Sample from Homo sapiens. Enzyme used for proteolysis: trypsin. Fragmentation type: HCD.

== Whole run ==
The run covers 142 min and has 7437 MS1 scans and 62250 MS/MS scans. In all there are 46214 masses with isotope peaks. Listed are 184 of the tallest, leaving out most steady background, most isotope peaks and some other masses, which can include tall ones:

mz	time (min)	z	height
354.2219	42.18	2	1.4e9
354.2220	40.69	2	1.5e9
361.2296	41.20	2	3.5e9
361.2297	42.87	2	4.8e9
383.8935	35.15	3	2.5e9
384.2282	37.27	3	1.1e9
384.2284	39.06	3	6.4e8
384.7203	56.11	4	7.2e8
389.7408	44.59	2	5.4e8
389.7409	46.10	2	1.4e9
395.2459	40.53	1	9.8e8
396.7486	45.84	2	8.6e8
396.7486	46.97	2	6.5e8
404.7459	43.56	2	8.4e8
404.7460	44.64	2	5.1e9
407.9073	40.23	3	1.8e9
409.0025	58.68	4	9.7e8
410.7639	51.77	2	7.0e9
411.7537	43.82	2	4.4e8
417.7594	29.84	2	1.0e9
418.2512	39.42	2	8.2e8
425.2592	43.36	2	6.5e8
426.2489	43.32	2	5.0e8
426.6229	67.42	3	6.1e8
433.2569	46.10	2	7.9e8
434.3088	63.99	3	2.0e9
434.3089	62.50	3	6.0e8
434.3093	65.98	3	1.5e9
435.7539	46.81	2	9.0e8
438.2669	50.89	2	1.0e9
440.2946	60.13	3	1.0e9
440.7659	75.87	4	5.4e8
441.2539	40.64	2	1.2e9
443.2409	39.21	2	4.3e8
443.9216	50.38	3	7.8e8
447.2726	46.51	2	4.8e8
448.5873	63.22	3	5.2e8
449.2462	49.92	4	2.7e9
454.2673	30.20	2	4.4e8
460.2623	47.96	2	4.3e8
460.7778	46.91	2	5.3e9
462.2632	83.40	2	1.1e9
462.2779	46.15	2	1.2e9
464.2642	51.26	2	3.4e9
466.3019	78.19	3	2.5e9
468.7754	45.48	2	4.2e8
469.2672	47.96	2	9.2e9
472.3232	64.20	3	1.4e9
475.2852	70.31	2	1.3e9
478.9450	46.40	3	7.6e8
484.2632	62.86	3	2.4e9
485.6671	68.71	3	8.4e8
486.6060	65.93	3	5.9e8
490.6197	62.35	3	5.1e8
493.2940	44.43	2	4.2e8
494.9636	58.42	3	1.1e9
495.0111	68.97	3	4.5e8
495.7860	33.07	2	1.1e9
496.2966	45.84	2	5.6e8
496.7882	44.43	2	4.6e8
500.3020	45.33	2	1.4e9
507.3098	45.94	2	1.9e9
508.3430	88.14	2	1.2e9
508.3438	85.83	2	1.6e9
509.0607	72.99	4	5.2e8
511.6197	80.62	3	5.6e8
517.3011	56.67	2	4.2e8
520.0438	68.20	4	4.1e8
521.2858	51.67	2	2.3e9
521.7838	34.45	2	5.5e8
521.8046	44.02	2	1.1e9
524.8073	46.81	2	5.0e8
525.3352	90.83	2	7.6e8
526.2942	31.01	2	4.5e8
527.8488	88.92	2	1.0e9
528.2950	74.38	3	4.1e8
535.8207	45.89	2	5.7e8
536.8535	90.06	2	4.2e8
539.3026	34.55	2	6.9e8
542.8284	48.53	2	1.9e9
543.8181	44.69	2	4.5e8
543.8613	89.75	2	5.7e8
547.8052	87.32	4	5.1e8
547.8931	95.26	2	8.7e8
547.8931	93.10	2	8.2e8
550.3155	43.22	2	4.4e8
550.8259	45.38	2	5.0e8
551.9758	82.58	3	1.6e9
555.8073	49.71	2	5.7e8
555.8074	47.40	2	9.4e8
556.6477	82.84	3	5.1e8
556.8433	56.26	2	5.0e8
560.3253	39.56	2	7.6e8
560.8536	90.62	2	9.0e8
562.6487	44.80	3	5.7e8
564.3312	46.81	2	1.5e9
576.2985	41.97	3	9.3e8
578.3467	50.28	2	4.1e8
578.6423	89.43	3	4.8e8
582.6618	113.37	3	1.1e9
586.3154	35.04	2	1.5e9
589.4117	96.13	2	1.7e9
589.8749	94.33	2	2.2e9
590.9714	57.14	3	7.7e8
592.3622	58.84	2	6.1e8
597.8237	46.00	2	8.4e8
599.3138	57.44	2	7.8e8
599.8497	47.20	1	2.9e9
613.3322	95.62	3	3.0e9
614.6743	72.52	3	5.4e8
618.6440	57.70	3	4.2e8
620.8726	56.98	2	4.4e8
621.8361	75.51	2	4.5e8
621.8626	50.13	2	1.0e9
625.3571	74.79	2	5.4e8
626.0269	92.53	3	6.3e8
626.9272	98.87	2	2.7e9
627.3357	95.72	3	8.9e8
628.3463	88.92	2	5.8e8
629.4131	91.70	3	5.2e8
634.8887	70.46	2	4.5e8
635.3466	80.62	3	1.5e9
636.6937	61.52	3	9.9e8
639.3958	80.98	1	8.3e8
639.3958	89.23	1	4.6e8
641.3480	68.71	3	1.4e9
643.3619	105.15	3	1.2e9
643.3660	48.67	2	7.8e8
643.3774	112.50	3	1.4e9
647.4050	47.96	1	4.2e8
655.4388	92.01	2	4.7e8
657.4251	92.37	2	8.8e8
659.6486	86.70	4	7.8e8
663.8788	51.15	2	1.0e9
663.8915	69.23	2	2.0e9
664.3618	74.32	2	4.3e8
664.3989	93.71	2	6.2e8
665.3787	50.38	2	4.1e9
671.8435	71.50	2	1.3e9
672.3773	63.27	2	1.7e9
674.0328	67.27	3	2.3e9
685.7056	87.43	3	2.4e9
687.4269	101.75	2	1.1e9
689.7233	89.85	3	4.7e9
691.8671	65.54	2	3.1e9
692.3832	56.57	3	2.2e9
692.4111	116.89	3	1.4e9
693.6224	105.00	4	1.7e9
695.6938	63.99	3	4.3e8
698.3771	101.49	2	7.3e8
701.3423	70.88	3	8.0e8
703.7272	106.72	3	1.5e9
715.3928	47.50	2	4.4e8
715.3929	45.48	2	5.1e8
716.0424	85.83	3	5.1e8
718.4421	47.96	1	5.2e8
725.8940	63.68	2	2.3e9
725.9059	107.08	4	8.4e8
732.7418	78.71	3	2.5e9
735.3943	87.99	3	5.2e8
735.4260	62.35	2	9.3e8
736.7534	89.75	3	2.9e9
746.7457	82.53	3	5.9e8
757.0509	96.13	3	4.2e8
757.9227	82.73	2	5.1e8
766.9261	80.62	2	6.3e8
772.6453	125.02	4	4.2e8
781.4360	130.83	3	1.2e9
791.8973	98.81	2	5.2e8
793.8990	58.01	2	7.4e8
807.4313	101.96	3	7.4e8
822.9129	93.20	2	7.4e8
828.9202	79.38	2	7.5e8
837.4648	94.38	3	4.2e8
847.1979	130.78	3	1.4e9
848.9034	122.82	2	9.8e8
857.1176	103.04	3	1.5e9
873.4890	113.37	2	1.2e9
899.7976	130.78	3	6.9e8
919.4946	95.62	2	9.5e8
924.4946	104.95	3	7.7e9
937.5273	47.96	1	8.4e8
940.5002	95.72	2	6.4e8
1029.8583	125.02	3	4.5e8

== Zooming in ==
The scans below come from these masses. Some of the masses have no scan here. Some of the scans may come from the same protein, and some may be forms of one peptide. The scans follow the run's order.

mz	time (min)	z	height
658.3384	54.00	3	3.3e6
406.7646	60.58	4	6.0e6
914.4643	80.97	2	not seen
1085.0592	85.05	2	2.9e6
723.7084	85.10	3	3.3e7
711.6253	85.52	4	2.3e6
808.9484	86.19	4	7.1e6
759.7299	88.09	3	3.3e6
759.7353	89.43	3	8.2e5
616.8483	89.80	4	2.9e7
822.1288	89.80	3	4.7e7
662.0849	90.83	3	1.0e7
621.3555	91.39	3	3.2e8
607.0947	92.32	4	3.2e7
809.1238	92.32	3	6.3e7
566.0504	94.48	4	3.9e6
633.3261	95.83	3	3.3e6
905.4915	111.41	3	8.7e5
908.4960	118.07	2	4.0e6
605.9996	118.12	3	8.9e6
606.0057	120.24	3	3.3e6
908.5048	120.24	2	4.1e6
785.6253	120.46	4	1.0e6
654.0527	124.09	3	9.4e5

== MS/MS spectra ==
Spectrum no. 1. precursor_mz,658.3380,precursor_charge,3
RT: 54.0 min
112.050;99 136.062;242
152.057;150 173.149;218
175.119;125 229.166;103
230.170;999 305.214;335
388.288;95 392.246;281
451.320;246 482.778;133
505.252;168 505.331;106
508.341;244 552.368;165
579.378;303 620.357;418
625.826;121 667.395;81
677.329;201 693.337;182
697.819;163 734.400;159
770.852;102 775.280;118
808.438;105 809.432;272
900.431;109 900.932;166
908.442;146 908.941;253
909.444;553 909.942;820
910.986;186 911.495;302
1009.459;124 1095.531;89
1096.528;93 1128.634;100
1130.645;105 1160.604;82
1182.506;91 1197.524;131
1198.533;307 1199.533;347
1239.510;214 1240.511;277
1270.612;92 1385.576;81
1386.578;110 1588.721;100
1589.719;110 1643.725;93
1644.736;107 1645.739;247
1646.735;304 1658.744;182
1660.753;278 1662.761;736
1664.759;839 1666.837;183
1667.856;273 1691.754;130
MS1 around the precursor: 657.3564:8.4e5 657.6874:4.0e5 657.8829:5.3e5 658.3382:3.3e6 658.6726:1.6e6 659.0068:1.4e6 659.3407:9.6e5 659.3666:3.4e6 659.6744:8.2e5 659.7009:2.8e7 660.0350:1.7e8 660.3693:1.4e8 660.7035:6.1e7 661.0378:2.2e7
Candidates, best first: {"[TMTpro]-SIDNC[Carbamidomethyl]DRNDAGK[TMTpro]": "almost certain"}
Protein: Titin (TTN, Q8WZ42)
Ions assigned:
intact tag	305.214
b(1)	392.246
y(1)	451.320
y(6)^2	482.778
b(2)	505.331
y(2)	508.341
y(3)	579.378
b(3)	620.357
y(9)^2	677.329
b(9)^2	697.819
b(4)	734.400
b(6)	1009.459

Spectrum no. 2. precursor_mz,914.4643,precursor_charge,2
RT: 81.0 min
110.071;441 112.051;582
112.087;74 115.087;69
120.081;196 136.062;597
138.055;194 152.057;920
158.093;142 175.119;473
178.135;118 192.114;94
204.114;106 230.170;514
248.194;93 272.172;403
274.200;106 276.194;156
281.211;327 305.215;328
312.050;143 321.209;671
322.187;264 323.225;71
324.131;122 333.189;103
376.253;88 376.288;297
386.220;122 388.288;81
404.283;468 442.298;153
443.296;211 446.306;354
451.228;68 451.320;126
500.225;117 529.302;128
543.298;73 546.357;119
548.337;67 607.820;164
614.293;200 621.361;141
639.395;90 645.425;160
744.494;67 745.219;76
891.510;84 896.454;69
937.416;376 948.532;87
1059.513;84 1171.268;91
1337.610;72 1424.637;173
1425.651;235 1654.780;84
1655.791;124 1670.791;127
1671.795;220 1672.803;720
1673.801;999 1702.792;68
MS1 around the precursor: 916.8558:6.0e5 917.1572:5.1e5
Candidates, best first: {"[TMTpro]-VSGLTEGHEYEFR": "almost certain"}
Protein: Titin (TTN, Q8WZ42)
Ions assigned:
immonium H	110.071
immonium R-NH3	112.087
immonium F	120.081
y(1)-NH3	158.093
y(1)	175.119
intact tag	305.215
y(2)	322.187
internal EGH	324.131
a(1)	376.288
b(1)	404.283
y(3)	451.228
b(8)^2	543.298
b(3)	548.337
b(9)^2	607.820
y(4)	614.293
b(6)	891.510
y(7)	937.416
b(7)	948.532
y(11)	1337.610
y(12)	1424.637
y(12) iso1	1425.651

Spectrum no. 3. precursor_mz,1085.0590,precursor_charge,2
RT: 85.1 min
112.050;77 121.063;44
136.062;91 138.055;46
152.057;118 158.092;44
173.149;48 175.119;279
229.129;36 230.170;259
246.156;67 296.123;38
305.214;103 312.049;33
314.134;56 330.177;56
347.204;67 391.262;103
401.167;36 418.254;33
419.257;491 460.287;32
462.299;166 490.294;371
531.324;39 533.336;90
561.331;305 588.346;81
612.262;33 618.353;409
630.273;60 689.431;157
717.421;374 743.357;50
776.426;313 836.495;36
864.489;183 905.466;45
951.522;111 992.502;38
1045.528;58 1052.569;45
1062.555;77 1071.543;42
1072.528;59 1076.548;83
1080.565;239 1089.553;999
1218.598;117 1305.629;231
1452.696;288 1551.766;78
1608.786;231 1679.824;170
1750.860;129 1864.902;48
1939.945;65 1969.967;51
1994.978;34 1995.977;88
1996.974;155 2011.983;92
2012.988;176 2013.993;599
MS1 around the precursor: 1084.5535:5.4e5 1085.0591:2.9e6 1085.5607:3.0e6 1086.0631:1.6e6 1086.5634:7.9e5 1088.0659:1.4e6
Candidates, best first: {"[TMTpro]-NAAGVFSEPSESTGAITAR": "almost certain"}
Protein: Titin (TTN, Q8WZ42)
Ions assigned:
y(1)-NH3	158.092
y(1)	175.119
y(2)-NH3	229.129
y(2)	246.156
internal SEP-H2O	296.123
intact tag	305.214
internal SEP	314.134
y(3)-NH3	330.177
y(3)	347.204
a(1)	391.262
internal SEPS	401.167
b(1)	419.257
y(4)	460.287
a(2)	462.299
b(2)	490.294
y(5)	531.324
a(3)	533.336
b(3)	561.331
y(6)	588.346
b(4)	618.353
a(5)	689.431
b(5)	717.421
y(8)	776.426
a(6)	836.495
b(6)	864.489
y(9)	905.466
b(7)	951.522
y(10)	992.502
a(8)	1052.569
b(8)-H2O	1062.555
y(11)-H2O	1071.543
y(11)-NH3	1072.528
precursor-NH3^2	1076.548
b(8)	1080.565
y(11)	1089.553
y(12)	1218.598
y(13)	1305.629
y(14)	1452.696
y(15)	1551.766
y(16)	1608.786
y(17)	1679.824
y(18)	1750.860

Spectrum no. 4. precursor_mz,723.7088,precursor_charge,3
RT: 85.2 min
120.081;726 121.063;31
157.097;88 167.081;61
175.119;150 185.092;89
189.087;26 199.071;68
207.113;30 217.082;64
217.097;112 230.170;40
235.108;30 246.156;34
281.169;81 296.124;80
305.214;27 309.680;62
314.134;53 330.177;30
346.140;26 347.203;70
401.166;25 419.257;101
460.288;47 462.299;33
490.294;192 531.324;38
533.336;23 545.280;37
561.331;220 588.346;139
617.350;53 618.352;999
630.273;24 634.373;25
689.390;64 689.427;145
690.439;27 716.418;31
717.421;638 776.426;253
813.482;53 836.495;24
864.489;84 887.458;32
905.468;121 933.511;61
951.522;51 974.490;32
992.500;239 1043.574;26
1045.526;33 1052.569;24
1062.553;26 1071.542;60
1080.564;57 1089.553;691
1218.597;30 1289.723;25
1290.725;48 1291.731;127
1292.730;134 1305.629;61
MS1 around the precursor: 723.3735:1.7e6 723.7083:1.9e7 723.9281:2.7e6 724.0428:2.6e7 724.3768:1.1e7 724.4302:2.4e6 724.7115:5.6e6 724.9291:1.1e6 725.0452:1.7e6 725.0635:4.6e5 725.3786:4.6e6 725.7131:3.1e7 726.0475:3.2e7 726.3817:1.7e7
Same neutral mass as scan 3, at another charge and at about the same time. The peaks in common include that scan's y(5), y(6), y(8), y(9), y(10), y(11), y(12) and y(13).
Candidates, best first: {"[TMTpro]-NAAGVFSEPSESTGAITAR": "almost certain"}
Protein: Titin (TTN, Q8WZ42)
Ions assigned:
immonium F	120.081
internal GV	157.097
internal PS-H2O	167.081
y(1)	175.119
internal PS	185.092
internal ST	189.087
internal SE-H2O	199.071
internal FS-CO	207.113
internal SE	217.082
internal FS-H2O	217.097
internal FS	235.108
y(2)	246.156
internal SEP-H2O	296.124
intact tag	305.214
internal SEP	314.134
y(3)-NH3	330.177
y(3)	347.203
internal SEPS	401.166
b(1)	419.257
y(4)	460.288
a(2)	462.299
b(2)	490.294
y(5)	531.324
a(3)	533.336
y(11)^2	545.280
b(3)	561.331
y(6)	588.346
b(4)	618.352
y(7)	689.390
a(5)	689.427
b(5)	717.421
y(8)	776.426
a(6)	836.495
b(6)	864.489
y(9)-H2O	887.458
y(9)	905.468
b(7)-H2O	933.511
b(7)	951.522
y(10)-H2O	974.490
y(10)	992.500
a(8)	1052.569
b(8)-H2O	1062.553
y(11)-H2O	1071.542
b(8)	1080.564
y(11)	1089.553
y(12)	1218.597
y(13)	1305.629

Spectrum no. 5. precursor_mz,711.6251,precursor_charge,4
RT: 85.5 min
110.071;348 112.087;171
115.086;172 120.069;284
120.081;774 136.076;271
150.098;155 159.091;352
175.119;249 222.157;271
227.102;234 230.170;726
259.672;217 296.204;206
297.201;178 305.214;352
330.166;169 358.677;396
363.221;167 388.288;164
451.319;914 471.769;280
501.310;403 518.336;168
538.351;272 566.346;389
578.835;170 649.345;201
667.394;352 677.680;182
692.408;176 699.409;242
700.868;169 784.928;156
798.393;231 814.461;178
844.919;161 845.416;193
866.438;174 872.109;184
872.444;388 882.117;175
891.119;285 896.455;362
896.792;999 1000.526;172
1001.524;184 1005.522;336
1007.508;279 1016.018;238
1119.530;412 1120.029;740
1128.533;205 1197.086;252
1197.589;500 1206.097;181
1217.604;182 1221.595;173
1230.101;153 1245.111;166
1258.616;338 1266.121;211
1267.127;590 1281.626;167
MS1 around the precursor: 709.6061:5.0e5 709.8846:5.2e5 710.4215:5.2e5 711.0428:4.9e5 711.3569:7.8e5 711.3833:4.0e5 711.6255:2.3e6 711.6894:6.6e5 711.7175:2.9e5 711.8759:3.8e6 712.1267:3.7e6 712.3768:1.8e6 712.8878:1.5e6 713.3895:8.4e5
Candidates, best first: {"[TMTpro]-GRPTPEITWSREEGEFTDK[TMTpro]": "almost certain"}
Protein: Titin (TTN, Q8WZ42)
Ions assigned:
immonium R-NH3	112.087
immonium F	120.081
immonium W	159.091
b(2)^2	259.672
intact tag	305.214
y(1)	451.319
b(6)^2	471.769
b(2)-NH3	501.310
b(2)	518.336
y(2)	566.346
b(8)^2	578.835
y(3)	667.394
b(4)-NH3	699.409
b(11)-NH3^2	784.928
b(18)^3	798.393
y(4)	814.461
y(6)	1000.526
y(6) iso1	1001.524
b(18)^2	1197.086
b(18)^2 iso1	1197.589
y(8)	1258.616

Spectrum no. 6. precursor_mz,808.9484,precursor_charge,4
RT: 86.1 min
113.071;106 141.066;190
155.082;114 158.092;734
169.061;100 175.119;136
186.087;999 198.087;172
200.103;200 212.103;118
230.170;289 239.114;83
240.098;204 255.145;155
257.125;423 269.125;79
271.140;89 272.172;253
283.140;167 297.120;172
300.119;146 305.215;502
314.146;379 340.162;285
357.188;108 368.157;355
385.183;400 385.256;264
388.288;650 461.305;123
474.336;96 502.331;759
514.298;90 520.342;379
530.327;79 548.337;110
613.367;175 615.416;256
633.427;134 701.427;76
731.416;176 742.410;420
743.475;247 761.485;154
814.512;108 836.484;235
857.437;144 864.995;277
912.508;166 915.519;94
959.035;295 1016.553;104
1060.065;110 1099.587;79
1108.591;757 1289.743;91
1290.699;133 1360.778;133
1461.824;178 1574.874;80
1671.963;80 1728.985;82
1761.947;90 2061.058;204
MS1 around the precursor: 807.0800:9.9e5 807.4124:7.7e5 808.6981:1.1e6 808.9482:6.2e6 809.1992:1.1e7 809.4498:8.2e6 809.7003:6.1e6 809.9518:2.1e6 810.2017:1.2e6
Candidates, best first: {"NAAGAISK[TMTpro]PSDSTGPITAK[TMTpro]DEVELPR": "almost certain"}
Protein: Titin (TTN, Q8WZ42)
Ions assigned:
internal GP	155.082
a(2)	158.092
b(2)-NH3	169.061
y(1)	175.119
b(2)	186.087
internal AAG	200.103
b(3)-H2O	239.114
b(3)-NH3	240.098
y(2)-NH3	255.145
b(3)	257.125
internal AAGA	271.140
y(2)	272.172
b(4)-NH3	297.120
internal PSD	300.119
intact tag	305.215
b(4)	314.146
a(5)	357.188
b(5)-NH3	368.157
b(5)	385.183
y(3)	385.256
internal SK[TMTpro]-H2O	502.331
y(4)	514.298
internal SK[TMTpro]	520.342
internal K[TMTpro]D	548.337
y(5)	613.367
internal ISK[TMTpro]-H2O	615.416
internal ISK[TMTpro]	633.427
y(10)^2	731.416
y(6)	742.410
y(12)^2	836.484
y(7)	857.437
y(13)^2	864.995
y(20)^3	912.508
y(14)^2	915.519
y(15)^2	959.035
y(16)^2	1016.553
y(17)^2	1060.065
y(18)-H2O^2	1099.587
y(18)^2	1108.591
y(8)	1289.743
y(9)	1360.778
y(10)	1461.824
y(12)	1671.963
y(13)	1728.985

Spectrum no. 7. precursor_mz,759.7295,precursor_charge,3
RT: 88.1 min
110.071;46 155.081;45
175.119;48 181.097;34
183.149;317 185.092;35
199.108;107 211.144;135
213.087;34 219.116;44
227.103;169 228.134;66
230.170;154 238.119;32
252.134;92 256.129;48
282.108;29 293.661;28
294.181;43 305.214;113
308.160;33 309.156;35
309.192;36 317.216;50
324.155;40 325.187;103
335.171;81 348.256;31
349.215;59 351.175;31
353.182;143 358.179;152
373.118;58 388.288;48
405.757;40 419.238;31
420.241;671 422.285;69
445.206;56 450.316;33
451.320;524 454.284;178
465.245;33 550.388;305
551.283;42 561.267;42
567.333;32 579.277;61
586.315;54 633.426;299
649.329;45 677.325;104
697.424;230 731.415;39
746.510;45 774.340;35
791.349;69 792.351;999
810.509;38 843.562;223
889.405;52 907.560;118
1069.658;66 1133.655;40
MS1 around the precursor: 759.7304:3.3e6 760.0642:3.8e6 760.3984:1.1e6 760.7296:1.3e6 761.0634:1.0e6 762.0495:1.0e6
Candidates, best first: {"[TMTpro]-DPC[Carbamidomethyl]DPPGTPEPIM[Oxidation]VK[TMTpro]": "almost certain"}
Protein: Titin (TTN, Q8WZ42)
Ions assigned:
internal PG	155.081
internal TP-H2O	181.097
internal PI-CO	183.149
internal DP-CO	185.092
internal TP	199.108
internal PI	211.144
internal DP	213.087
internal PE	227.103
internal PGT-H2O	238.119
internal PPG	252.134
internal PGT	256.129
intact tag	305.214
y(3)-CH4SO^2	317.216
internal PEP	324.155
y(3)^2	349.215
internal PPGT	353.182
internal PIM[Oxidation]	358.179
internal PC[Carbamidomethyl]D	373.118
y(4)^2	405.757
b(1)	420.241
y(5)-CH4SO^2	422.285
y(1)	451.320
y(5)^2	454.284
y(2)	550.388
y(7)^2	567.333
internal PPGTPE	579.277
y(3)-CH4SO	633.426
a(3)	649.329
b(3)	677.325
y(3)	697.424
y(4)-CH4SO	746.510
b(4)-H2O	774.340
b(4)	792.351
y(4)	810.509
y(5)-CH4SO	843.562
b(5)	889.405
y(5)	907.560
y(7)-CH4SO	1069.658
y(7)	1133.655

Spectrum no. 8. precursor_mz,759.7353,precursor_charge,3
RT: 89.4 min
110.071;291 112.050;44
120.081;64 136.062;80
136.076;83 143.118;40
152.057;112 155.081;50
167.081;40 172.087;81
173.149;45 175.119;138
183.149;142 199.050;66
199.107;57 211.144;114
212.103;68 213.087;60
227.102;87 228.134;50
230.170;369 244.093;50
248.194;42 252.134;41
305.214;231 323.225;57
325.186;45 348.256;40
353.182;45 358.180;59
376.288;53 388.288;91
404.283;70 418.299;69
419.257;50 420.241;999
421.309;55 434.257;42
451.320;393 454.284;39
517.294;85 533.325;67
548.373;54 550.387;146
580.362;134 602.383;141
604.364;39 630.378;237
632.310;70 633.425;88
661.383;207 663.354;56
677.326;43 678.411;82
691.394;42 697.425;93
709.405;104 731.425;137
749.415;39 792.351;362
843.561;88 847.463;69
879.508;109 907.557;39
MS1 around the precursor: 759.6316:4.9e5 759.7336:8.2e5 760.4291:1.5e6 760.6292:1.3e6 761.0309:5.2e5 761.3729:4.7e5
Same precursor as scan 7. The peaks in common include scan 7's b(1), b(3), b(4), y(1), y(2), y(3), y(5) and y(5)^2.
Candidates, best first: {"[TMTpro]-DPC[Carbamidomethyl]DPPGTPEPIM[Oxidation]VK[TMTpro]": "highly likely"}
Protein: Titin (TTN, Q8WZ42)
Ions assigned:
internal PPG	252.134
intact tag	305.214
internal PPGT	353.182
internal PIM[Oxidation]	358.180
b(1)	420.241
y(1)	451.320
y(5)^2	454.284
b(2)	517.294
y(2)	550.387
y(3)-CH4SO	633.425
b(3)	677.326
y(3)	697.425
b(4)	792.351
y(5)-CH4SO	843.561
y(5)	907.557

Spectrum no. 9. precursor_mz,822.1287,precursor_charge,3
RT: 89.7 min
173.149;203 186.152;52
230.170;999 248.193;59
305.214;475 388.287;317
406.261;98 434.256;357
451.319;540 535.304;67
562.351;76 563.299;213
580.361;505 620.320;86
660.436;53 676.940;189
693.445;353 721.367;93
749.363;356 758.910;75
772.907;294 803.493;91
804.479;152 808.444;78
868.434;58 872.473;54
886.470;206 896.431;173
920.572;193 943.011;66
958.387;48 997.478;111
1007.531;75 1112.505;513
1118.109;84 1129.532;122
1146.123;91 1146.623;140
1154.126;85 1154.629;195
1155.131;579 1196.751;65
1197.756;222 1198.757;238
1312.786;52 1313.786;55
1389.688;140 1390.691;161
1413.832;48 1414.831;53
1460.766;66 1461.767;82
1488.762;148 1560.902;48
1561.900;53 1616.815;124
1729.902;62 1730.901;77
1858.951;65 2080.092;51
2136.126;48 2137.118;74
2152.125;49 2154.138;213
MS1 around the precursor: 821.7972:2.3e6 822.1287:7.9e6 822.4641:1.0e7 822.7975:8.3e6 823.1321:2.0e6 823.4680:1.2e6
Candidates, best first: {"[TMTpro]-EEGEFTDK[TMTpro]VQIEK[TMTpro]": "almost certain"}
Protein: Titin (TTN, Q8WZ42)
Ions assigned:
intact tag	305.214
a(1)	406.261
b(1)	434.256
y(1)	451.319
a(2)	535.304
y(2)-H2O	562.351
b(2)	563.299
y(2)	580.361
b(3)	620.320
internal K[TMTpro]VQ	660.436
y(6)^2	676.940
y(3)	693.445
a(4)	721.367
b(4)	749.363
b(8)^2	772.907
y(4)-H2O	803.493
y(4)-NH3	804.479
a(5)	868.434
b(10)^2	886.470
b(5)	896.431
y(5)	920.572
b(11)^2	943.011
b(6)	997.478
b(12)^2	1007.531
b(7)	1112.505

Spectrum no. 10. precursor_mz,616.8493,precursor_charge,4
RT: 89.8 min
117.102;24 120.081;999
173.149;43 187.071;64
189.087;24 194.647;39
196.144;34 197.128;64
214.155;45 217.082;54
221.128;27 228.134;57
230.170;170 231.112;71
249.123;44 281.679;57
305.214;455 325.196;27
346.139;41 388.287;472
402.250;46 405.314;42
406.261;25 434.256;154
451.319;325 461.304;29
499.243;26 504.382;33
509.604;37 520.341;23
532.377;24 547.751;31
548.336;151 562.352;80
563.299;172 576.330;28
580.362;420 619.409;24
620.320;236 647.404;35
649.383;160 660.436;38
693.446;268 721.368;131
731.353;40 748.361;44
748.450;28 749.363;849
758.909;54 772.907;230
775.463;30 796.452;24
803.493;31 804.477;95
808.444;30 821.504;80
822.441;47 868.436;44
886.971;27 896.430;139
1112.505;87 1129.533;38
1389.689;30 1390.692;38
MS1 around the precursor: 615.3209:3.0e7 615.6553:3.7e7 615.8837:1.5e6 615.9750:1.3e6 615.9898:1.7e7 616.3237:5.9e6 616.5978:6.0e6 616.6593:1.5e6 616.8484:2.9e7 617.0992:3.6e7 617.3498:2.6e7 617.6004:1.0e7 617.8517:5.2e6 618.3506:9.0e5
Same neutral mass as scan 9, at another charge and at about the same time. Shared peaks include scan 9's b(3), b(4), b(5), b(7), b(8)^2, y(1), y(2) and y(3).
Candidates, best first: {"[TMTpro]-EEGEFTDK[TMTpro]VQIEK[TMTpro]": "almost certain"}
Protein: Titin (TTN, Q8WZ42)
Ions assigned:
immonium F	120.081
internal EG	187.071
internal TD-CO	189.087
internal TD	217.082
internal FT-CO	221.128
internal VQ	228.134
internal FT-H2O	231.112
internal FT	249.123
y(2)-H2O^2	281.679
intact tag	305.214
y(4)-H2O^2	402.250
a(1)	406.261
b(1)	434.256
y(1)	451.319
internal K[TMTpro]V-CO	504.382
internal DK[TMTpro]-CO	520.341
internal K[TMTpro]V	532.377
internal DK[TMTpro]	548.336
y(2)-H2O	562.352
b(2)	563.299
y(2)	580.362
b(3)	620.320
internal DK[TMTpro]V	647.404
internal TDK[TMTpro]	649.383
internal K[TMTpro]VQ	660.436
y(3)	693.446
a(4)	721.368
b(4)-H2O	731.353
internal TDK[TMTpro]V	748.450
b(4)	749.363
b(8)^2	772.907
internal DK[TMTpro]VQ	775.463
internal FTDK[TMTpro]	796.452
y(4)-H2O	803.493
y(4)-NH3	804.477
y(4)	821.504
b(9)^2	822.441
a(5)	868.436
b(5)	896.430
b(7)	1112.505

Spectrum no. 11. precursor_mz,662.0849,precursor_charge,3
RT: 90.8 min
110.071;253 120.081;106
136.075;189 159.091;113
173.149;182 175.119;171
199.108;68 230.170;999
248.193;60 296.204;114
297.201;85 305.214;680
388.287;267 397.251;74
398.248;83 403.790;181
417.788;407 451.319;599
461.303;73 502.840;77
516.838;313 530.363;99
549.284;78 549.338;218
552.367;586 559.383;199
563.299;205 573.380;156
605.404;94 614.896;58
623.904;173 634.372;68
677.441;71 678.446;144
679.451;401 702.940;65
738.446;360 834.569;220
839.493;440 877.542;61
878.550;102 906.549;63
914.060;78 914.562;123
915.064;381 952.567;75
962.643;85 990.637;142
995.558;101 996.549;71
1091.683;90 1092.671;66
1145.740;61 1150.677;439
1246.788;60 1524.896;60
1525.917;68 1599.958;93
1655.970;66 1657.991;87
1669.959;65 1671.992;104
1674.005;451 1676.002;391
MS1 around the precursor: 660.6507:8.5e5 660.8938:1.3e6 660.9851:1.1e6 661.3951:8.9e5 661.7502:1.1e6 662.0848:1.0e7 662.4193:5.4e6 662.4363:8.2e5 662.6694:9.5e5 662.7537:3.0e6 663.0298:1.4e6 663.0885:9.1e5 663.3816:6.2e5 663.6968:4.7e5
Candidates, best first: {"[TMTpro]-PK[TMTpro]PTITWTK[TMTpro]": "almost certain"}
Protein: Titin (TTN, Q8WZ42)
Ions assigned:
immonium W	159.091
intact tag	305.214
b(2)^2	417.788
y(1)	451.319
b(4)^2	516.838
y(2)	552.367
b(5)^2	573.380
b(6)-H2O^2	614.896
b(6)^2	623.904
y(3)	738.446
b(2)	834.569
y(4)	839.493
y(7)	1150.677

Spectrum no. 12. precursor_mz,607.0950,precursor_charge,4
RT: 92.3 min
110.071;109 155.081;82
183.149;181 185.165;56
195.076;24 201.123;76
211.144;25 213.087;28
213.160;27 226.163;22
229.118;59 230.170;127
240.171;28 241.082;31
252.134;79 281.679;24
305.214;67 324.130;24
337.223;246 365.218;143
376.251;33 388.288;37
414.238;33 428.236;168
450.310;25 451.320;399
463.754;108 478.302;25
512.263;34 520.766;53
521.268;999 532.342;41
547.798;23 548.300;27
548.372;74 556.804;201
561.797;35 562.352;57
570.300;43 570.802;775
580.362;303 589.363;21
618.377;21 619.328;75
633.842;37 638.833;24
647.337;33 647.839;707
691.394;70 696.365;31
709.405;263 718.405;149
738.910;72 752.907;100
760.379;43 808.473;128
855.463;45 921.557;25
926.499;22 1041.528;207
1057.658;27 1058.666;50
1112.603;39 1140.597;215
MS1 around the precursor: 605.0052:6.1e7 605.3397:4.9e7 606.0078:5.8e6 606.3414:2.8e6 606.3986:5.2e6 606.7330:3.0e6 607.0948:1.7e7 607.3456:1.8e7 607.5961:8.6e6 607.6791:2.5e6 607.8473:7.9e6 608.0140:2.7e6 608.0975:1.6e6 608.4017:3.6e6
Candidates, best first: {"[TMTpro]-AGVGEHADVPGPIIVEEK[TMTpro]": "almost certain"}
Protein: Titin (TTN, Q8WZ42)
Ions assigned:
immonium H	110.071
internal PG	155.081
internal PI-CO	183.149
internal IV-CO	185.165
internal VE-CO	201.123
internal PI	211.144
internal IV	213.160
y(1)^2	226.163
internal VE	229.118
internal PGP	252.134
y(2)-H2O^2	281.679
intact tag	305.214
internal GEH	324.130
internal PGPI	365.218
b(1)	376.251
b(6)^2	428.236
y(1)	451.320
b(7)^2	463.754
internal PGPII	478.302
b(8)-H2O^2	512.263
b(8)^2	521.268
b(3)	532.342
b(9)-H2O^2	561.797
y(2)-H2O	562.352
b(9)^2	570.802
y(2)	580.362
b(4)	589.363
b(10)^2	619.328
b(11)-H2O^2	638.833
b(11)^2	647.839
y(3)-H2O	691.394
b(12)^2	696.365
y(3)	709.405
b(5)	718.405
b(13)^2	752.907
y(4)	808.473
b(6)	855.463
y(5)	921.557
b(7)	926.499
b(8)	1041.528
a(9)	1112.603
b(9)	1140.597

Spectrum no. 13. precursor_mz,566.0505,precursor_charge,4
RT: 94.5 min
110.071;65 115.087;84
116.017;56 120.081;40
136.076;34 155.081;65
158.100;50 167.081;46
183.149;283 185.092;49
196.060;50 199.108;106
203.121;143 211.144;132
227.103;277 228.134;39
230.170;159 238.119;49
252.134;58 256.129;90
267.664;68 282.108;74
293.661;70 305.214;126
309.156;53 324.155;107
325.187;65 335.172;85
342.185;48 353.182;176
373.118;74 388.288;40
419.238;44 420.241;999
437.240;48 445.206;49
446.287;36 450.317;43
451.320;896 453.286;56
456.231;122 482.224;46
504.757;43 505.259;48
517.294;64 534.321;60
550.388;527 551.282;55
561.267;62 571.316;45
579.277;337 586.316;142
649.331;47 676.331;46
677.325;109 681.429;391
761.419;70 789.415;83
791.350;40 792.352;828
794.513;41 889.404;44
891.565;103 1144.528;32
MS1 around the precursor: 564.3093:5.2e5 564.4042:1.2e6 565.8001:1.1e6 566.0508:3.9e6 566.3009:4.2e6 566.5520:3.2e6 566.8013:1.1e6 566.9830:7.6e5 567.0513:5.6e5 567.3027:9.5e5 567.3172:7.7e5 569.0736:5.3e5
Compared with scan 7, the neutral mass is about 15.99 Da lighter. Shared peaks include that scan's b(1), b(3), b(4), b(5), y(1) and y(2). Shifted by that mass, divided by the ion's charge: scan 7's y(3) to 681.429, y(4) to 794.513, y(5) to 891.565, y(5)^2 to 446.287.
Candidates, best first: {"[TMTpro]-DPC[Carbamidomethyl]DPPGTPEPIMVK[TMTpro]": "almost certain"}
Protein: Titin (TTN, Q8WZ42)
Ions assigned:
internal PG	155.081
internal PI-CO	183.149
internal TP	199.108
internal PI	211.144
internal PE	227.103
internal PGT-H2O	238.119
internal PPG	252.134
internal PGT	256.129
intact tag	305.214
internal PEP	324.155
internal PIM	342.185
internal PPGT	353.182
internal PC[Carbamidomethyl]D	373.118
b(1)	420.241
internal PEPI	437.240
y(5)^2	446.287
y(1)	451.320
internal PGTPE	482.224
b(2)	517.294
y(2)	550.388
internal PPGTPE	579.277
a(3)	649.331
b(3)	677.325
y(3)	681.429
b(4)	792.352
y(4)	794.513
b(5)	889.404
y(5)	891.565
b(8)	1144.528

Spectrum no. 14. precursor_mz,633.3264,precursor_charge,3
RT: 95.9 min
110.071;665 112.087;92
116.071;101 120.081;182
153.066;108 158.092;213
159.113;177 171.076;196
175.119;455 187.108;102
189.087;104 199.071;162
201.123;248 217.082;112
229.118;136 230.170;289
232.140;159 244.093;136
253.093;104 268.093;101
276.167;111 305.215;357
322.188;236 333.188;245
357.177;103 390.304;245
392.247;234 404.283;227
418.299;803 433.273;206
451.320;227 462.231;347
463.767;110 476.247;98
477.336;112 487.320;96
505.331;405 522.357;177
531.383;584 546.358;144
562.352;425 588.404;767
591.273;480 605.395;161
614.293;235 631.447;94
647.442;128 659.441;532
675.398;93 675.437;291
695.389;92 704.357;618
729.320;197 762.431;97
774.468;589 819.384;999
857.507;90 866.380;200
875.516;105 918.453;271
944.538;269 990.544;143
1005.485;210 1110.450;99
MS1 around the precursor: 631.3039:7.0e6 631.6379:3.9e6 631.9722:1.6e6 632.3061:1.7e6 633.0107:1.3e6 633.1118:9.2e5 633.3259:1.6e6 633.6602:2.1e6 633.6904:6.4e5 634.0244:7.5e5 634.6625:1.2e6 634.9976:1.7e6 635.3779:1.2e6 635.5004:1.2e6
Candidates, best first: {"[TMTpro]-VTGLIEN[Deamidated]HDYEFR": "almost certain"}
Protein: Titin (TTN, Q8WZ42)
Ions assigned:
immonium H	110.071
immonium R-NH3	112.087
immonium F	120.081
y(1)-NH3	158.092
y(1)	175.119
intact tag	305.215
y(2)	322.188
b(1)	404.283
a(2)	477.336
b(2)-H2O	487.320
b(2)	505.331
b(3)	562.352
y(4)	614.293
a(4)	647.442
b(4)	675.437
y(5)	729.320
y(6)	866.380
y(8)	1110.450

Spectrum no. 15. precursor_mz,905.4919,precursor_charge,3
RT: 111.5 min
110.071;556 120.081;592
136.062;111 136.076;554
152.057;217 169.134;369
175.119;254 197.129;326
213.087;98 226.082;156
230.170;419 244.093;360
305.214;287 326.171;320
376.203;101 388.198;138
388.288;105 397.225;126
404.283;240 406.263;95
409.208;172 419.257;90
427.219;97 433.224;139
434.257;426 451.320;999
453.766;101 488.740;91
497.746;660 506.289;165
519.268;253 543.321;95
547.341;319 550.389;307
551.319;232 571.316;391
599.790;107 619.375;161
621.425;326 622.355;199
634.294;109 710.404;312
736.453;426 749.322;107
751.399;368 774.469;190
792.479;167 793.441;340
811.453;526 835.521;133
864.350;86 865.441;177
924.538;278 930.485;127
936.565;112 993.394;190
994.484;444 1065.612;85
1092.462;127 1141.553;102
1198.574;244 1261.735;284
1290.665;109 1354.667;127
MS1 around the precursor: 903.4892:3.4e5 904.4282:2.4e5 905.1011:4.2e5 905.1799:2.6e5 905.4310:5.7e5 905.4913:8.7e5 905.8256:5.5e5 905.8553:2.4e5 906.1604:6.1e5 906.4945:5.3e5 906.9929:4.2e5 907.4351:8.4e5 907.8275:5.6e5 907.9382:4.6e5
Candidates, best first: {"[TMTpro]-VM[Oxidation]AENEFGVGVPVETVDAVK[TMTpro]": "almost certain"}
Protein: Titin (TTN, Q8WZ42)
Ions assigned:
immonium F	120.081
intact tag	305.214
internal PVE	326.171
b(1)	404.283
internal PVET	427.219
y(1)	451.320
y(2)	550.389
b(2)	551.319
y(3)	621.425
b(3)	622.355
y(4)	736.453
b(4)	751.399
y(5)	835.521
b(5)	865.441
b(6)-CH4SO	930.485
y(6)	936.565
b(6)	994.484
y(7)	1065.612
b(7)	1141.553
b(8)	1198.574
y(9)	1261.735
b(10)-CH4SO	1290.665
b(10)	1354.667

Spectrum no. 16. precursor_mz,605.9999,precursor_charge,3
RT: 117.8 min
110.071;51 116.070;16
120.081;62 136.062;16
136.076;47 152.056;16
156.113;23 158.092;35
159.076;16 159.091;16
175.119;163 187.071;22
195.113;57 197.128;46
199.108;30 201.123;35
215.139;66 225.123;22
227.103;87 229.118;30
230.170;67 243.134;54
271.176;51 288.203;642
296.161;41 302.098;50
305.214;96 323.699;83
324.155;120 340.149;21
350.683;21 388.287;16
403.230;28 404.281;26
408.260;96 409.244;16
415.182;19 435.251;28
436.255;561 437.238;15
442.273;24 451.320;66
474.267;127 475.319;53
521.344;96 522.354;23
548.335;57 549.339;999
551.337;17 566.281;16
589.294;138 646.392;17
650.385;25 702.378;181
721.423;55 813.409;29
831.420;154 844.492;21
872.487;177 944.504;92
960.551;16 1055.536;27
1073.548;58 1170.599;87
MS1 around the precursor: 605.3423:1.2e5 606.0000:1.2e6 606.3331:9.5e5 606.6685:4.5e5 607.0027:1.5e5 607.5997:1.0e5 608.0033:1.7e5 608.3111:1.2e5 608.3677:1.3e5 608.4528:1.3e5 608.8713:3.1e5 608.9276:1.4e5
Candidates, best first: {"[TMTpro]-MLPPEIELDADLR": "almost certain"}
Protein: Titin (TTN, Q8WZ42)
Ions assigned:
y(1)-NH3	158.092
internal DA-CO	159.076
y(1)	175.119
internal DA	187.071
internal PP	195.113
internal PE-CO	199.108
internal LD-CO	201.123
internal EI-CO	215.139
internal EI-H2O	225.123
internal PE	227.103
internal LD	229.118
internal EI	243.134
y(2)-NH3	271.176
y(2)	288.203
internal DAD	302.098
intact tag	305.214
internal PPE	324.155
y(3)	403.230
a(1)	408.260
internal LDAD	415.182
b(1)	436.255
internal LPPE	437.238
y(4)	474.267
a(2)	521.344
b(2)	549.339
internal PPEIE	566.281
y(5)	589.294
b(3)	646.392
y(6)	702.378
y(7)-H2O	813.409
y(7)	831.420
a(5)	844.492
b(5)	872.487
y(8)	944.504
y(9)-H2O	1055.536
y(9)	1073.548
y(10)	1170.599

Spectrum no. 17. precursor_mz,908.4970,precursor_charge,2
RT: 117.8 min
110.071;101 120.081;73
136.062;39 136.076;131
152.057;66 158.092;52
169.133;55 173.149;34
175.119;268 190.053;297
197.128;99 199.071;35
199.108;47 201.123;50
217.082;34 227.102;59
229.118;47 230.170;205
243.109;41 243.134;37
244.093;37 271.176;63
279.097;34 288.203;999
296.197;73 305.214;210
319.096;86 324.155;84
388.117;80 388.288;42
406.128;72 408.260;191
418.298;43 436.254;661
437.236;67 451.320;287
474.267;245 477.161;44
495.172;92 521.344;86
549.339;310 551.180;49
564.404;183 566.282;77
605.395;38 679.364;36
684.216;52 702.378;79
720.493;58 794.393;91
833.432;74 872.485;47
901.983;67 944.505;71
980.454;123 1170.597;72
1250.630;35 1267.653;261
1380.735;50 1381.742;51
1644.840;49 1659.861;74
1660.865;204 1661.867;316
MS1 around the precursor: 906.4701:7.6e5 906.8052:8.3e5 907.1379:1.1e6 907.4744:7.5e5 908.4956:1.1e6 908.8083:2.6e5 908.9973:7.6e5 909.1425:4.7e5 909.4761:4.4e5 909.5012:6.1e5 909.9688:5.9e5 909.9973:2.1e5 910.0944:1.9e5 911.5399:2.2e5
Same neutral mass as scan 16, at another charge and at about the same time. The peaks in common include scan 16's b(2), b(5), y(1), y(2), y(4), y(6), y(8) and y(10).
Candidates, best first: {"[TMTpro]-MLPPEIELDADLR": "almost certain"}
Protein: Titin (TTN, Q8WZ42)
Ions assigned:
y(1)-NH3	158.092
y(1)	175.119
internal PE-CO	199.108
internal LD-CO	201.123
internal PE	227.102
internal LD	229.118
internal EI	243.134
y(2)-NH3	271.176
y(2)	288.203
intact tag	305.214
internal PPE	324.155
a(1)	408.260
b(1)	436.254
internal LPPE	437.236
y(4)	474.267
a(2)	521.344
b(2)	549.339
internal PPEIE	566.282
internal PPEIEL	679.364
y(6)	702.378
b(5)	872.485
y(8)	944.505
y(10)	1170.597
y(11)-NH3	1250.630
y(11)	1267.653
y(12)	1380.735
y(12) iso1	1381.742

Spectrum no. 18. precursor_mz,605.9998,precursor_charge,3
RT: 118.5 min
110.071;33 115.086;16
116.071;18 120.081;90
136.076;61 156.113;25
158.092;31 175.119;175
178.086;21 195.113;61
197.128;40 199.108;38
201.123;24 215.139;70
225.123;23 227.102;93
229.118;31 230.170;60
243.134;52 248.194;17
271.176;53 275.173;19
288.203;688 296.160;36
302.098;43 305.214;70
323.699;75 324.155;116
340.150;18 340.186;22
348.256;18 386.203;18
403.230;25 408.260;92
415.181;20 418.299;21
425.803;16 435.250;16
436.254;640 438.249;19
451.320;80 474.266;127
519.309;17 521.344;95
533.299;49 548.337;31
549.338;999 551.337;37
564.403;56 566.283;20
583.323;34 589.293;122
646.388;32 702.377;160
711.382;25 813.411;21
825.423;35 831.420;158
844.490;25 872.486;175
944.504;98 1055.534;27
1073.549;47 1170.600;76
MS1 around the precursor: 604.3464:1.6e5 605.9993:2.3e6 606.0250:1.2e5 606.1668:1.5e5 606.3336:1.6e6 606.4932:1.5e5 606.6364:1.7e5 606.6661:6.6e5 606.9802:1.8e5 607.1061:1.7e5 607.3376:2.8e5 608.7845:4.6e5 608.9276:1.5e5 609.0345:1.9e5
The same precursor as scan 16. Recurring here: scan 16's y(3), y(4), y(5), y(6), y(7), y(8), y(9) and y(10).
Candidates, best first: {"[TMTpro]-MLPPEIELDADLR": "almost certain"}
Protein: Titin (TTN, Q8WZ42)
Ions assigned:
y(1)-NH3	158.092
y(1)	175.119
internal PP	195.113
internal PE-CO	199.108
internal LD-CO	201.123
internal EI-CO	215.139
internal EI-H2O	225.123
internal PE	227.102
internal LD	229.118
internal EI	243.134
y(2)-NH3	271.176
y(2)	288.203
internal DAD	302.098
intact tag	305.214
internal PPE	324.155
internal PEI	340.186
y(3)-NH3	386.203
y(3)	403.230
a(1)	408.260
internal LDAD	415.181
b(1)	436.254
y(4)	474.266
a(2)	521.344
b(2)	549.338
internal PPEIE	566.283
y(5)	589.293
b(3)	646.388
y(6)	702.377
y(7)-H2O	813.411
y(7)	831.420
a(5)	844.490
b(5)	872.486
y(8)	944.504
y(9)-H2O	1055.534
y(9)	1073.549
y(10)	1170.600

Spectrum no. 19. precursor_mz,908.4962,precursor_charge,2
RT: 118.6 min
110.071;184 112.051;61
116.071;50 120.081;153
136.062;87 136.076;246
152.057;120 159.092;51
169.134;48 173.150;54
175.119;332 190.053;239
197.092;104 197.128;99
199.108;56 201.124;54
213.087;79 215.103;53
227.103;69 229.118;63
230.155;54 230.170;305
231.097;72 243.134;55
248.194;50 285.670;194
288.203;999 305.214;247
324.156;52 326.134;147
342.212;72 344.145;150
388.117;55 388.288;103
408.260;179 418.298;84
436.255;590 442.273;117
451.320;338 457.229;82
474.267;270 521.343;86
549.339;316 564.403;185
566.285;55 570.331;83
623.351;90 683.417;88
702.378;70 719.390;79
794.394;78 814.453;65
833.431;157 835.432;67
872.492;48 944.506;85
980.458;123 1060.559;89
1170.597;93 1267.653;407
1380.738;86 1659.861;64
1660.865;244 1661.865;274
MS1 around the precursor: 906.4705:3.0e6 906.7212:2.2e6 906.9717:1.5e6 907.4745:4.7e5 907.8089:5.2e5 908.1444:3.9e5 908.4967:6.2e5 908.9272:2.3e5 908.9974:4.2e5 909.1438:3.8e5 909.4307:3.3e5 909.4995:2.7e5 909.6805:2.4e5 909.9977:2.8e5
Same neutral mass as scan 16, in a different charge state. The peaks in common include scan 16's b(2), b(5), y(1), y(2), y(4), y(6), y(8) and y(10).
Candidates, best first: {"[TMTpro]-MLPPEIELDADLR": "almost certain"}
Protein: Titin (TTN, Q8WZ42)
Ions assigned:
y(1)	175.119
y(2)	288.203
intact tag	305.214
internal PPE	324.156
a(1)	408.260
b(1)	436.255
y(4)	474.267
a(2)	521.343
b(2)	549.339
internal PPEIE	566.285
y(6)	702.378
b(5)	872.492
y(8)	944.506
y(10)	1170.597
y(11)	1267.653
y(12)	1380.738

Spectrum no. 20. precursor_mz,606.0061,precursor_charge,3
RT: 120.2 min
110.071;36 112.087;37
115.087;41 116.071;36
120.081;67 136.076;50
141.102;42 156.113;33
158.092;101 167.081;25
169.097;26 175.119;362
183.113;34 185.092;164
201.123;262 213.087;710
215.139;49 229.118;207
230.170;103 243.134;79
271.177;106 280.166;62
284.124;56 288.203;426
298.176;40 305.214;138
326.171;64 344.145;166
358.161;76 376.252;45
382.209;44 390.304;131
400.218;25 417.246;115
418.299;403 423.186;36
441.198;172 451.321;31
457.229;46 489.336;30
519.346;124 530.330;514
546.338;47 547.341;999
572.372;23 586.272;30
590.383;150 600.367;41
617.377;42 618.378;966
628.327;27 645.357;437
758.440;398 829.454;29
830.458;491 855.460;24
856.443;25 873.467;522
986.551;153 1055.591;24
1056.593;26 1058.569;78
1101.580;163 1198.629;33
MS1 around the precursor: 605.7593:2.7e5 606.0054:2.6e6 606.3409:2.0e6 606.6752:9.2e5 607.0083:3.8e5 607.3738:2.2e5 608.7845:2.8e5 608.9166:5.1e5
Candidates, best first: {"[TMTpro]-LEAPDIDLDLELR": "almost certain"}
Protein: Titin (TTN, Q8WZ42)
Ions assigned:
immonium R-NH3	112.087
internal AP-CO	141.102
y(1)-NH3	158.092
internal AP	169.097
y(1)	175.119
internal PD-CO	185.092
internal DI-CO	201.123
internal PD	213.087
internal LE-CO	215.139
internal DI	229.118
internal LE	243.134
y(2)-NH3	271.177
internal APD	284.124
y(2)	288.203
intact tag	305.214
internal PDI	326.171
internal DID	344.145
internal DLE	358.161
a(1)	390.304
y(3)-NH3	400.218
y(3)	417.246
b(1)	418.299
internal PDID	441.198
internal DIDL	457.229
a(2)	519.346
y(4)	530.330
b(2)	547.341
a(3)	590.383
b(3)-H2O	600.367
b(3)	618.378
y(5)-NH3	628.327
y(5)	645.357
y(6)	758.440
b(5)	830.458
y(7)-H2O	855.460
y(7)-NH3	856.443
y(7)	873.467
y(8)	986.551
b(7)	1058.569
y(9)	1101.580
y(10)	1198.629

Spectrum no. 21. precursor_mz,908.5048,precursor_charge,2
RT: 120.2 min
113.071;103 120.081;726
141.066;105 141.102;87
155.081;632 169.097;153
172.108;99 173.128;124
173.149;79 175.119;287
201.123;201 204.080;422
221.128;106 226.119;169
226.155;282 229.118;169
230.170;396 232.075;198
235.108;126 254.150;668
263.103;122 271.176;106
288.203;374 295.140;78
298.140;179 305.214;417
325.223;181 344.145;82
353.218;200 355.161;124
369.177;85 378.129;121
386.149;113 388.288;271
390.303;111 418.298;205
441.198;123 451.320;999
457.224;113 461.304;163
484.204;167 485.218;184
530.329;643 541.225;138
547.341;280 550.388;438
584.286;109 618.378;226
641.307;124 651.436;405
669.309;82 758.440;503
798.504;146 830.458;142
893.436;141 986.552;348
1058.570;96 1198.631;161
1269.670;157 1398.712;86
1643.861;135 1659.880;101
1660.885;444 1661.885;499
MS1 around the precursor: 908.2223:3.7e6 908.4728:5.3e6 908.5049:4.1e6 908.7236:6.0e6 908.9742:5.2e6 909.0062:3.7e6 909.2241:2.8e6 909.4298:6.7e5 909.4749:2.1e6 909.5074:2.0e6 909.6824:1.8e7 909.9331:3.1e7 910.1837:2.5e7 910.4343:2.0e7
The same neutral mass as scan 20, at another charge and at about the same time. Recurring here: scan 20's b(5), b(7), y(1), y(2), y(4), y(6), y(8) and y(10).
Candidates, best first: {"[TMTpro]-LEAPDIDLDLELR": "almost certain"}
Protein: Titin (TTN, Q8WZ42)
Ions assigned:
y(1)	175.119
y(2)-NH3	271.176
y(2)	288.203
internal EAP	298.140
intact tag	305.214
internal DID	344.145
a(1)	390.303
b(1)	418.298
internal PDID	441.198
y(4)	530.329
b(2)	547.341
b(3)	618.378
internal PDIDLD	669.309
y(6)	758.440
b(5)	830.458
y(8)	986.552
b(7)	1058.570
y(10)	1198.631
y(11)	1269.670
y(12)	1398.712

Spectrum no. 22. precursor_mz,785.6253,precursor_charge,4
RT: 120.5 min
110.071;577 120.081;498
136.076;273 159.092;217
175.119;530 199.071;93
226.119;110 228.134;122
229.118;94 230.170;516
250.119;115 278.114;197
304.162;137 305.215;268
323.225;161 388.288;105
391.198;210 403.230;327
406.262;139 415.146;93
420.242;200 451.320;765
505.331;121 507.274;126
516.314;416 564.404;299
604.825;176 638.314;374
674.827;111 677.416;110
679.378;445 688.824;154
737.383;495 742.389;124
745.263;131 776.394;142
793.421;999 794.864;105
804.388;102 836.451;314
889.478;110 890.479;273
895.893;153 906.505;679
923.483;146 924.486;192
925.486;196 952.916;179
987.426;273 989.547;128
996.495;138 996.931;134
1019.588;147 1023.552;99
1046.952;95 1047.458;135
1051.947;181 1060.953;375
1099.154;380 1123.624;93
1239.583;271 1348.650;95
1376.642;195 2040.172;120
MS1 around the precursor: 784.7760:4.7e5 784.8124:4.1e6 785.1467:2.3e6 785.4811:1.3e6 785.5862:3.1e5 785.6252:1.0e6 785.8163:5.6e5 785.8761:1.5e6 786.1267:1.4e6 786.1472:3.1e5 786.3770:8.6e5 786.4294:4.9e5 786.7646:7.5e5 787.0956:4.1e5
Candidates, best first: {"[TMTpro]-DSMVVC[Carbamidomethyl]WGHPDSDGGSEIINYIVER": "almost certain"}
Protein: Titin (TTN, Q8WZ42)
Ions assigned:
immonium H	110.071
immonium Y	136.076
immonium W	159.092
y(1)	175.119
internal IN	228.134
internal VE	229.118
internal NY-CO	250.119
internal NY	278.114
y(2)	304.162
intact tag	305.215
internal INY	391.198
y(3)	403.230
internal PDSD	415.146
b(1)	420.242
b(2)	507.274
y(4)	516.314
b(3)	638.314
y(5)	679.378
b(9)^2	688.824
b(4)	737.383
y(14)^2	776.394
y(6)	793.421
b(11)^2	794.864
b(5)	836.451
y(7)-NH3	889.478
b(13)^2	895.893
y(7)	906.505
b(15)^2	952.916
b(16)-H2O^2	987.426
y(8)	1019.588
b(17)-H2O^2	1051.947
b(17)^2	1060.953
b(8)	1239.583
a(9)	1348.650
b(9)	1376.642

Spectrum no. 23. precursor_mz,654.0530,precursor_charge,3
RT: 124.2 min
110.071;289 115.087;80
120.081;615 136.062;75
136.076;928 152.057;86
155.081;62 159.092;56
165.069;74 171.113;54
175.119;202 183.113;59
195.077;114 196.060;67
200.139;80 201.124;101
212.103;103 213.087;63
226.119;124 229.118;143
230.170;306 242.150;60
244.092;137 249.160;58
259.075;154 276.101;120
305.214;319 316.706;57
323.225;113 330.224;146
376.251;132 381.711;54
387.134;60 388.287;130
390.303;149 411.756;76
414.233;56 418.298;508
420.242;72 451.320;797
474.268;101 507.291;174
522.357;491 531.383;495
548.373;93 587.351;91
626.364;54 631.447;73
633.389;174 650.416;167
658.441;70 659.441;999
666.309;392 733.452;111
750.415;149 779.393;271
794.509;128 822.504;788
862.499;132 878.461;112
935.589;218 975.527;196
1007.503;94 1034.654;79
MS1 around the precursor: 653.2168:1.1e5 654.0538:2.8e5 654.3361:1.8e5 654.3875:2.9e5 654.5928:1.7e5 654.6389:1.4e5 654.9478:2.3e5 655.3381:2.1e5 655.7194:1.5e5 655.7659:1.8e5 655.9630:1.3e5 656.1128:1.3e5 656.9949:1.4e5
Candidates, best first: {"[TMTpro]-IIQYIVEM[Oxidation]QAK[TMTpro]": "almost certain"}
Protein: Titin (TTN, Q8WZ42)
Ions assigned:
immonium Y	136.076
internal VE-CO	201.124
internal VE	229.118
internal IQ	242.150
internal M[Oxidation]Q	276.101
intact tag	305.214
a(1)	390.303
b(1)	418.298
y(1)	451.320
y(2)	522.357
b(2)	531.383
a(3)	631.447
y(3)-NH3	633.389
y(3)	650.416
b(3)	659.441
y(4)-CH4SO	733.452
a(4)	794.509
b(4)	822.504
y(5)-CH4SO	862.499
b(5)	935.589
b(6)	1034.654
Another precursor seems to contribute: [TMTpro]-DMDLVEVNEAFAPQYLAVER (4+), giving y(1) 175.119, y(4) 474.268, y(5) 587.351, b(3) 666.309, y(6) 750.415, b(4) 779.393, b(5) 878.461, y(8) 975.527, b(6) 1007.503

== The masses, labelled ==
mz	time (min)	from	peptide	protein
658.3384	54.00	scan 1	[TMTpro]-SIDNC[Carbamidomethyl]DRNDAGK[TMTpro]	TTN
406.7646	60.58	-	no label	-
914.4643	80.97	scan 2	[TMTpro]-VSGLTEGHEYEFR	TTN
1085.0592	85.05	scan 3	[TMTpro]-NAAGVFSEPSESTGAITAR	TTN
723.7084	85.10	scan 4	[TMTpro]-NAAGVFSEPSESTGAITAR	TTN
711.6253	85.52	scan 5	[TMTpro]-GRPTPEITWSREEGEFTDK[TMTpro]	TTN
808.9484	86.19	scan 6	NAAGAISK[TMTpro]PSDSTGPITAK[TMTpro]DEVELPR	TTN
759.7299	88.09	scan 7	[TMTpro]-DPC[Carbamidomethyl]DPPGTPEPIM[Oxidation]VK[TMTpro]	TTN
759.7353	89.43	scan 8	[TMTpro]-DPC[Carbamidomethyl]DPPGTPEPIM[Oxidation]VK[TMTpro]	TTN
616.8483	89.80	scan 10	[TMTpro]-EEGEFTDK[TMTpro]VQIEK[TMTpro]	TTN
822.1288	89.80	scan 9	[TMTpro]-EEGEFTDK[TMTpro]VQIEK[TMTpro]	TTN
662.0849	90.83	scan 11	[TMTpro]-PK[TMTpro]PTITWTK[TMTpro]	TTN
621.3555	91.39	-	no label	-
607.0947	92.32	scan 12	[TMTpro]-AGVGEHADVPGPIIVEEK[TMTpro]	TTN
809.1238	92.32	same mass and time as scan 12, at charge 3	[TMTpro]-AGVGEHADVPGPIIVEEK[TMTpro]	TTN
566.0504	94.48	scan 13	[TMTpro]-DPC[Carbamidomethyl]DPPGTPEPIMVK[TMTpro]	TTN
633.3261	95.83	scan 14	[TMTpro]-VTGLIEN[Deamidated]HDYEFR	TTN
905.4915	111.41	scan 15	[TMTpro]-VM[Oxidation]AENEFGVGVPVETVDAVK[TMTpro]	TTN
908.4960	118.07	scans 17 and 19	[TMTpro]-MLPPEIELDADLR	TTN
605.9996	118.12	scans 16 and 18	[TMTpro]-MLPPEIELDADLR	TTN
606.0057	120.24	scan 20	[TMTpro]-LEAPDIDLDLELR	TTN
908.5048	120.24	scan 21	[TMTpro]-LEAPDIDLDLELR	TTN
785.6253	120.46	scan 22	[TMTpro]-DSMVVC[Carbamidomethyl]WGHPDSDGGSEIINYIVER	TTN
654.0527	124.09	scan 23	[TMTpro]-IIQYIVEM[Oxidation]QAK[TMTpro]	TTN

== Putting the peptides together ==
- Scans 1, 2, 3, 4, 5, 6, 7, 8, 9, 10, 11, 12, 13, 14, 15, 16, 17, 18, 19, 20, 21, 22 and 23: 15 peptides of Titin (TTN, Q8WZ42). These scans cover residues 22596-22620, 22643-22655, 22782-22794, 23444-23462, 23725-23737, 23846-23876, 24089-24099, 24184-24192, 24446-24460, 24526-24551, 24977-25000, 25008-25019 and 25116-25135 of its 34350 residues.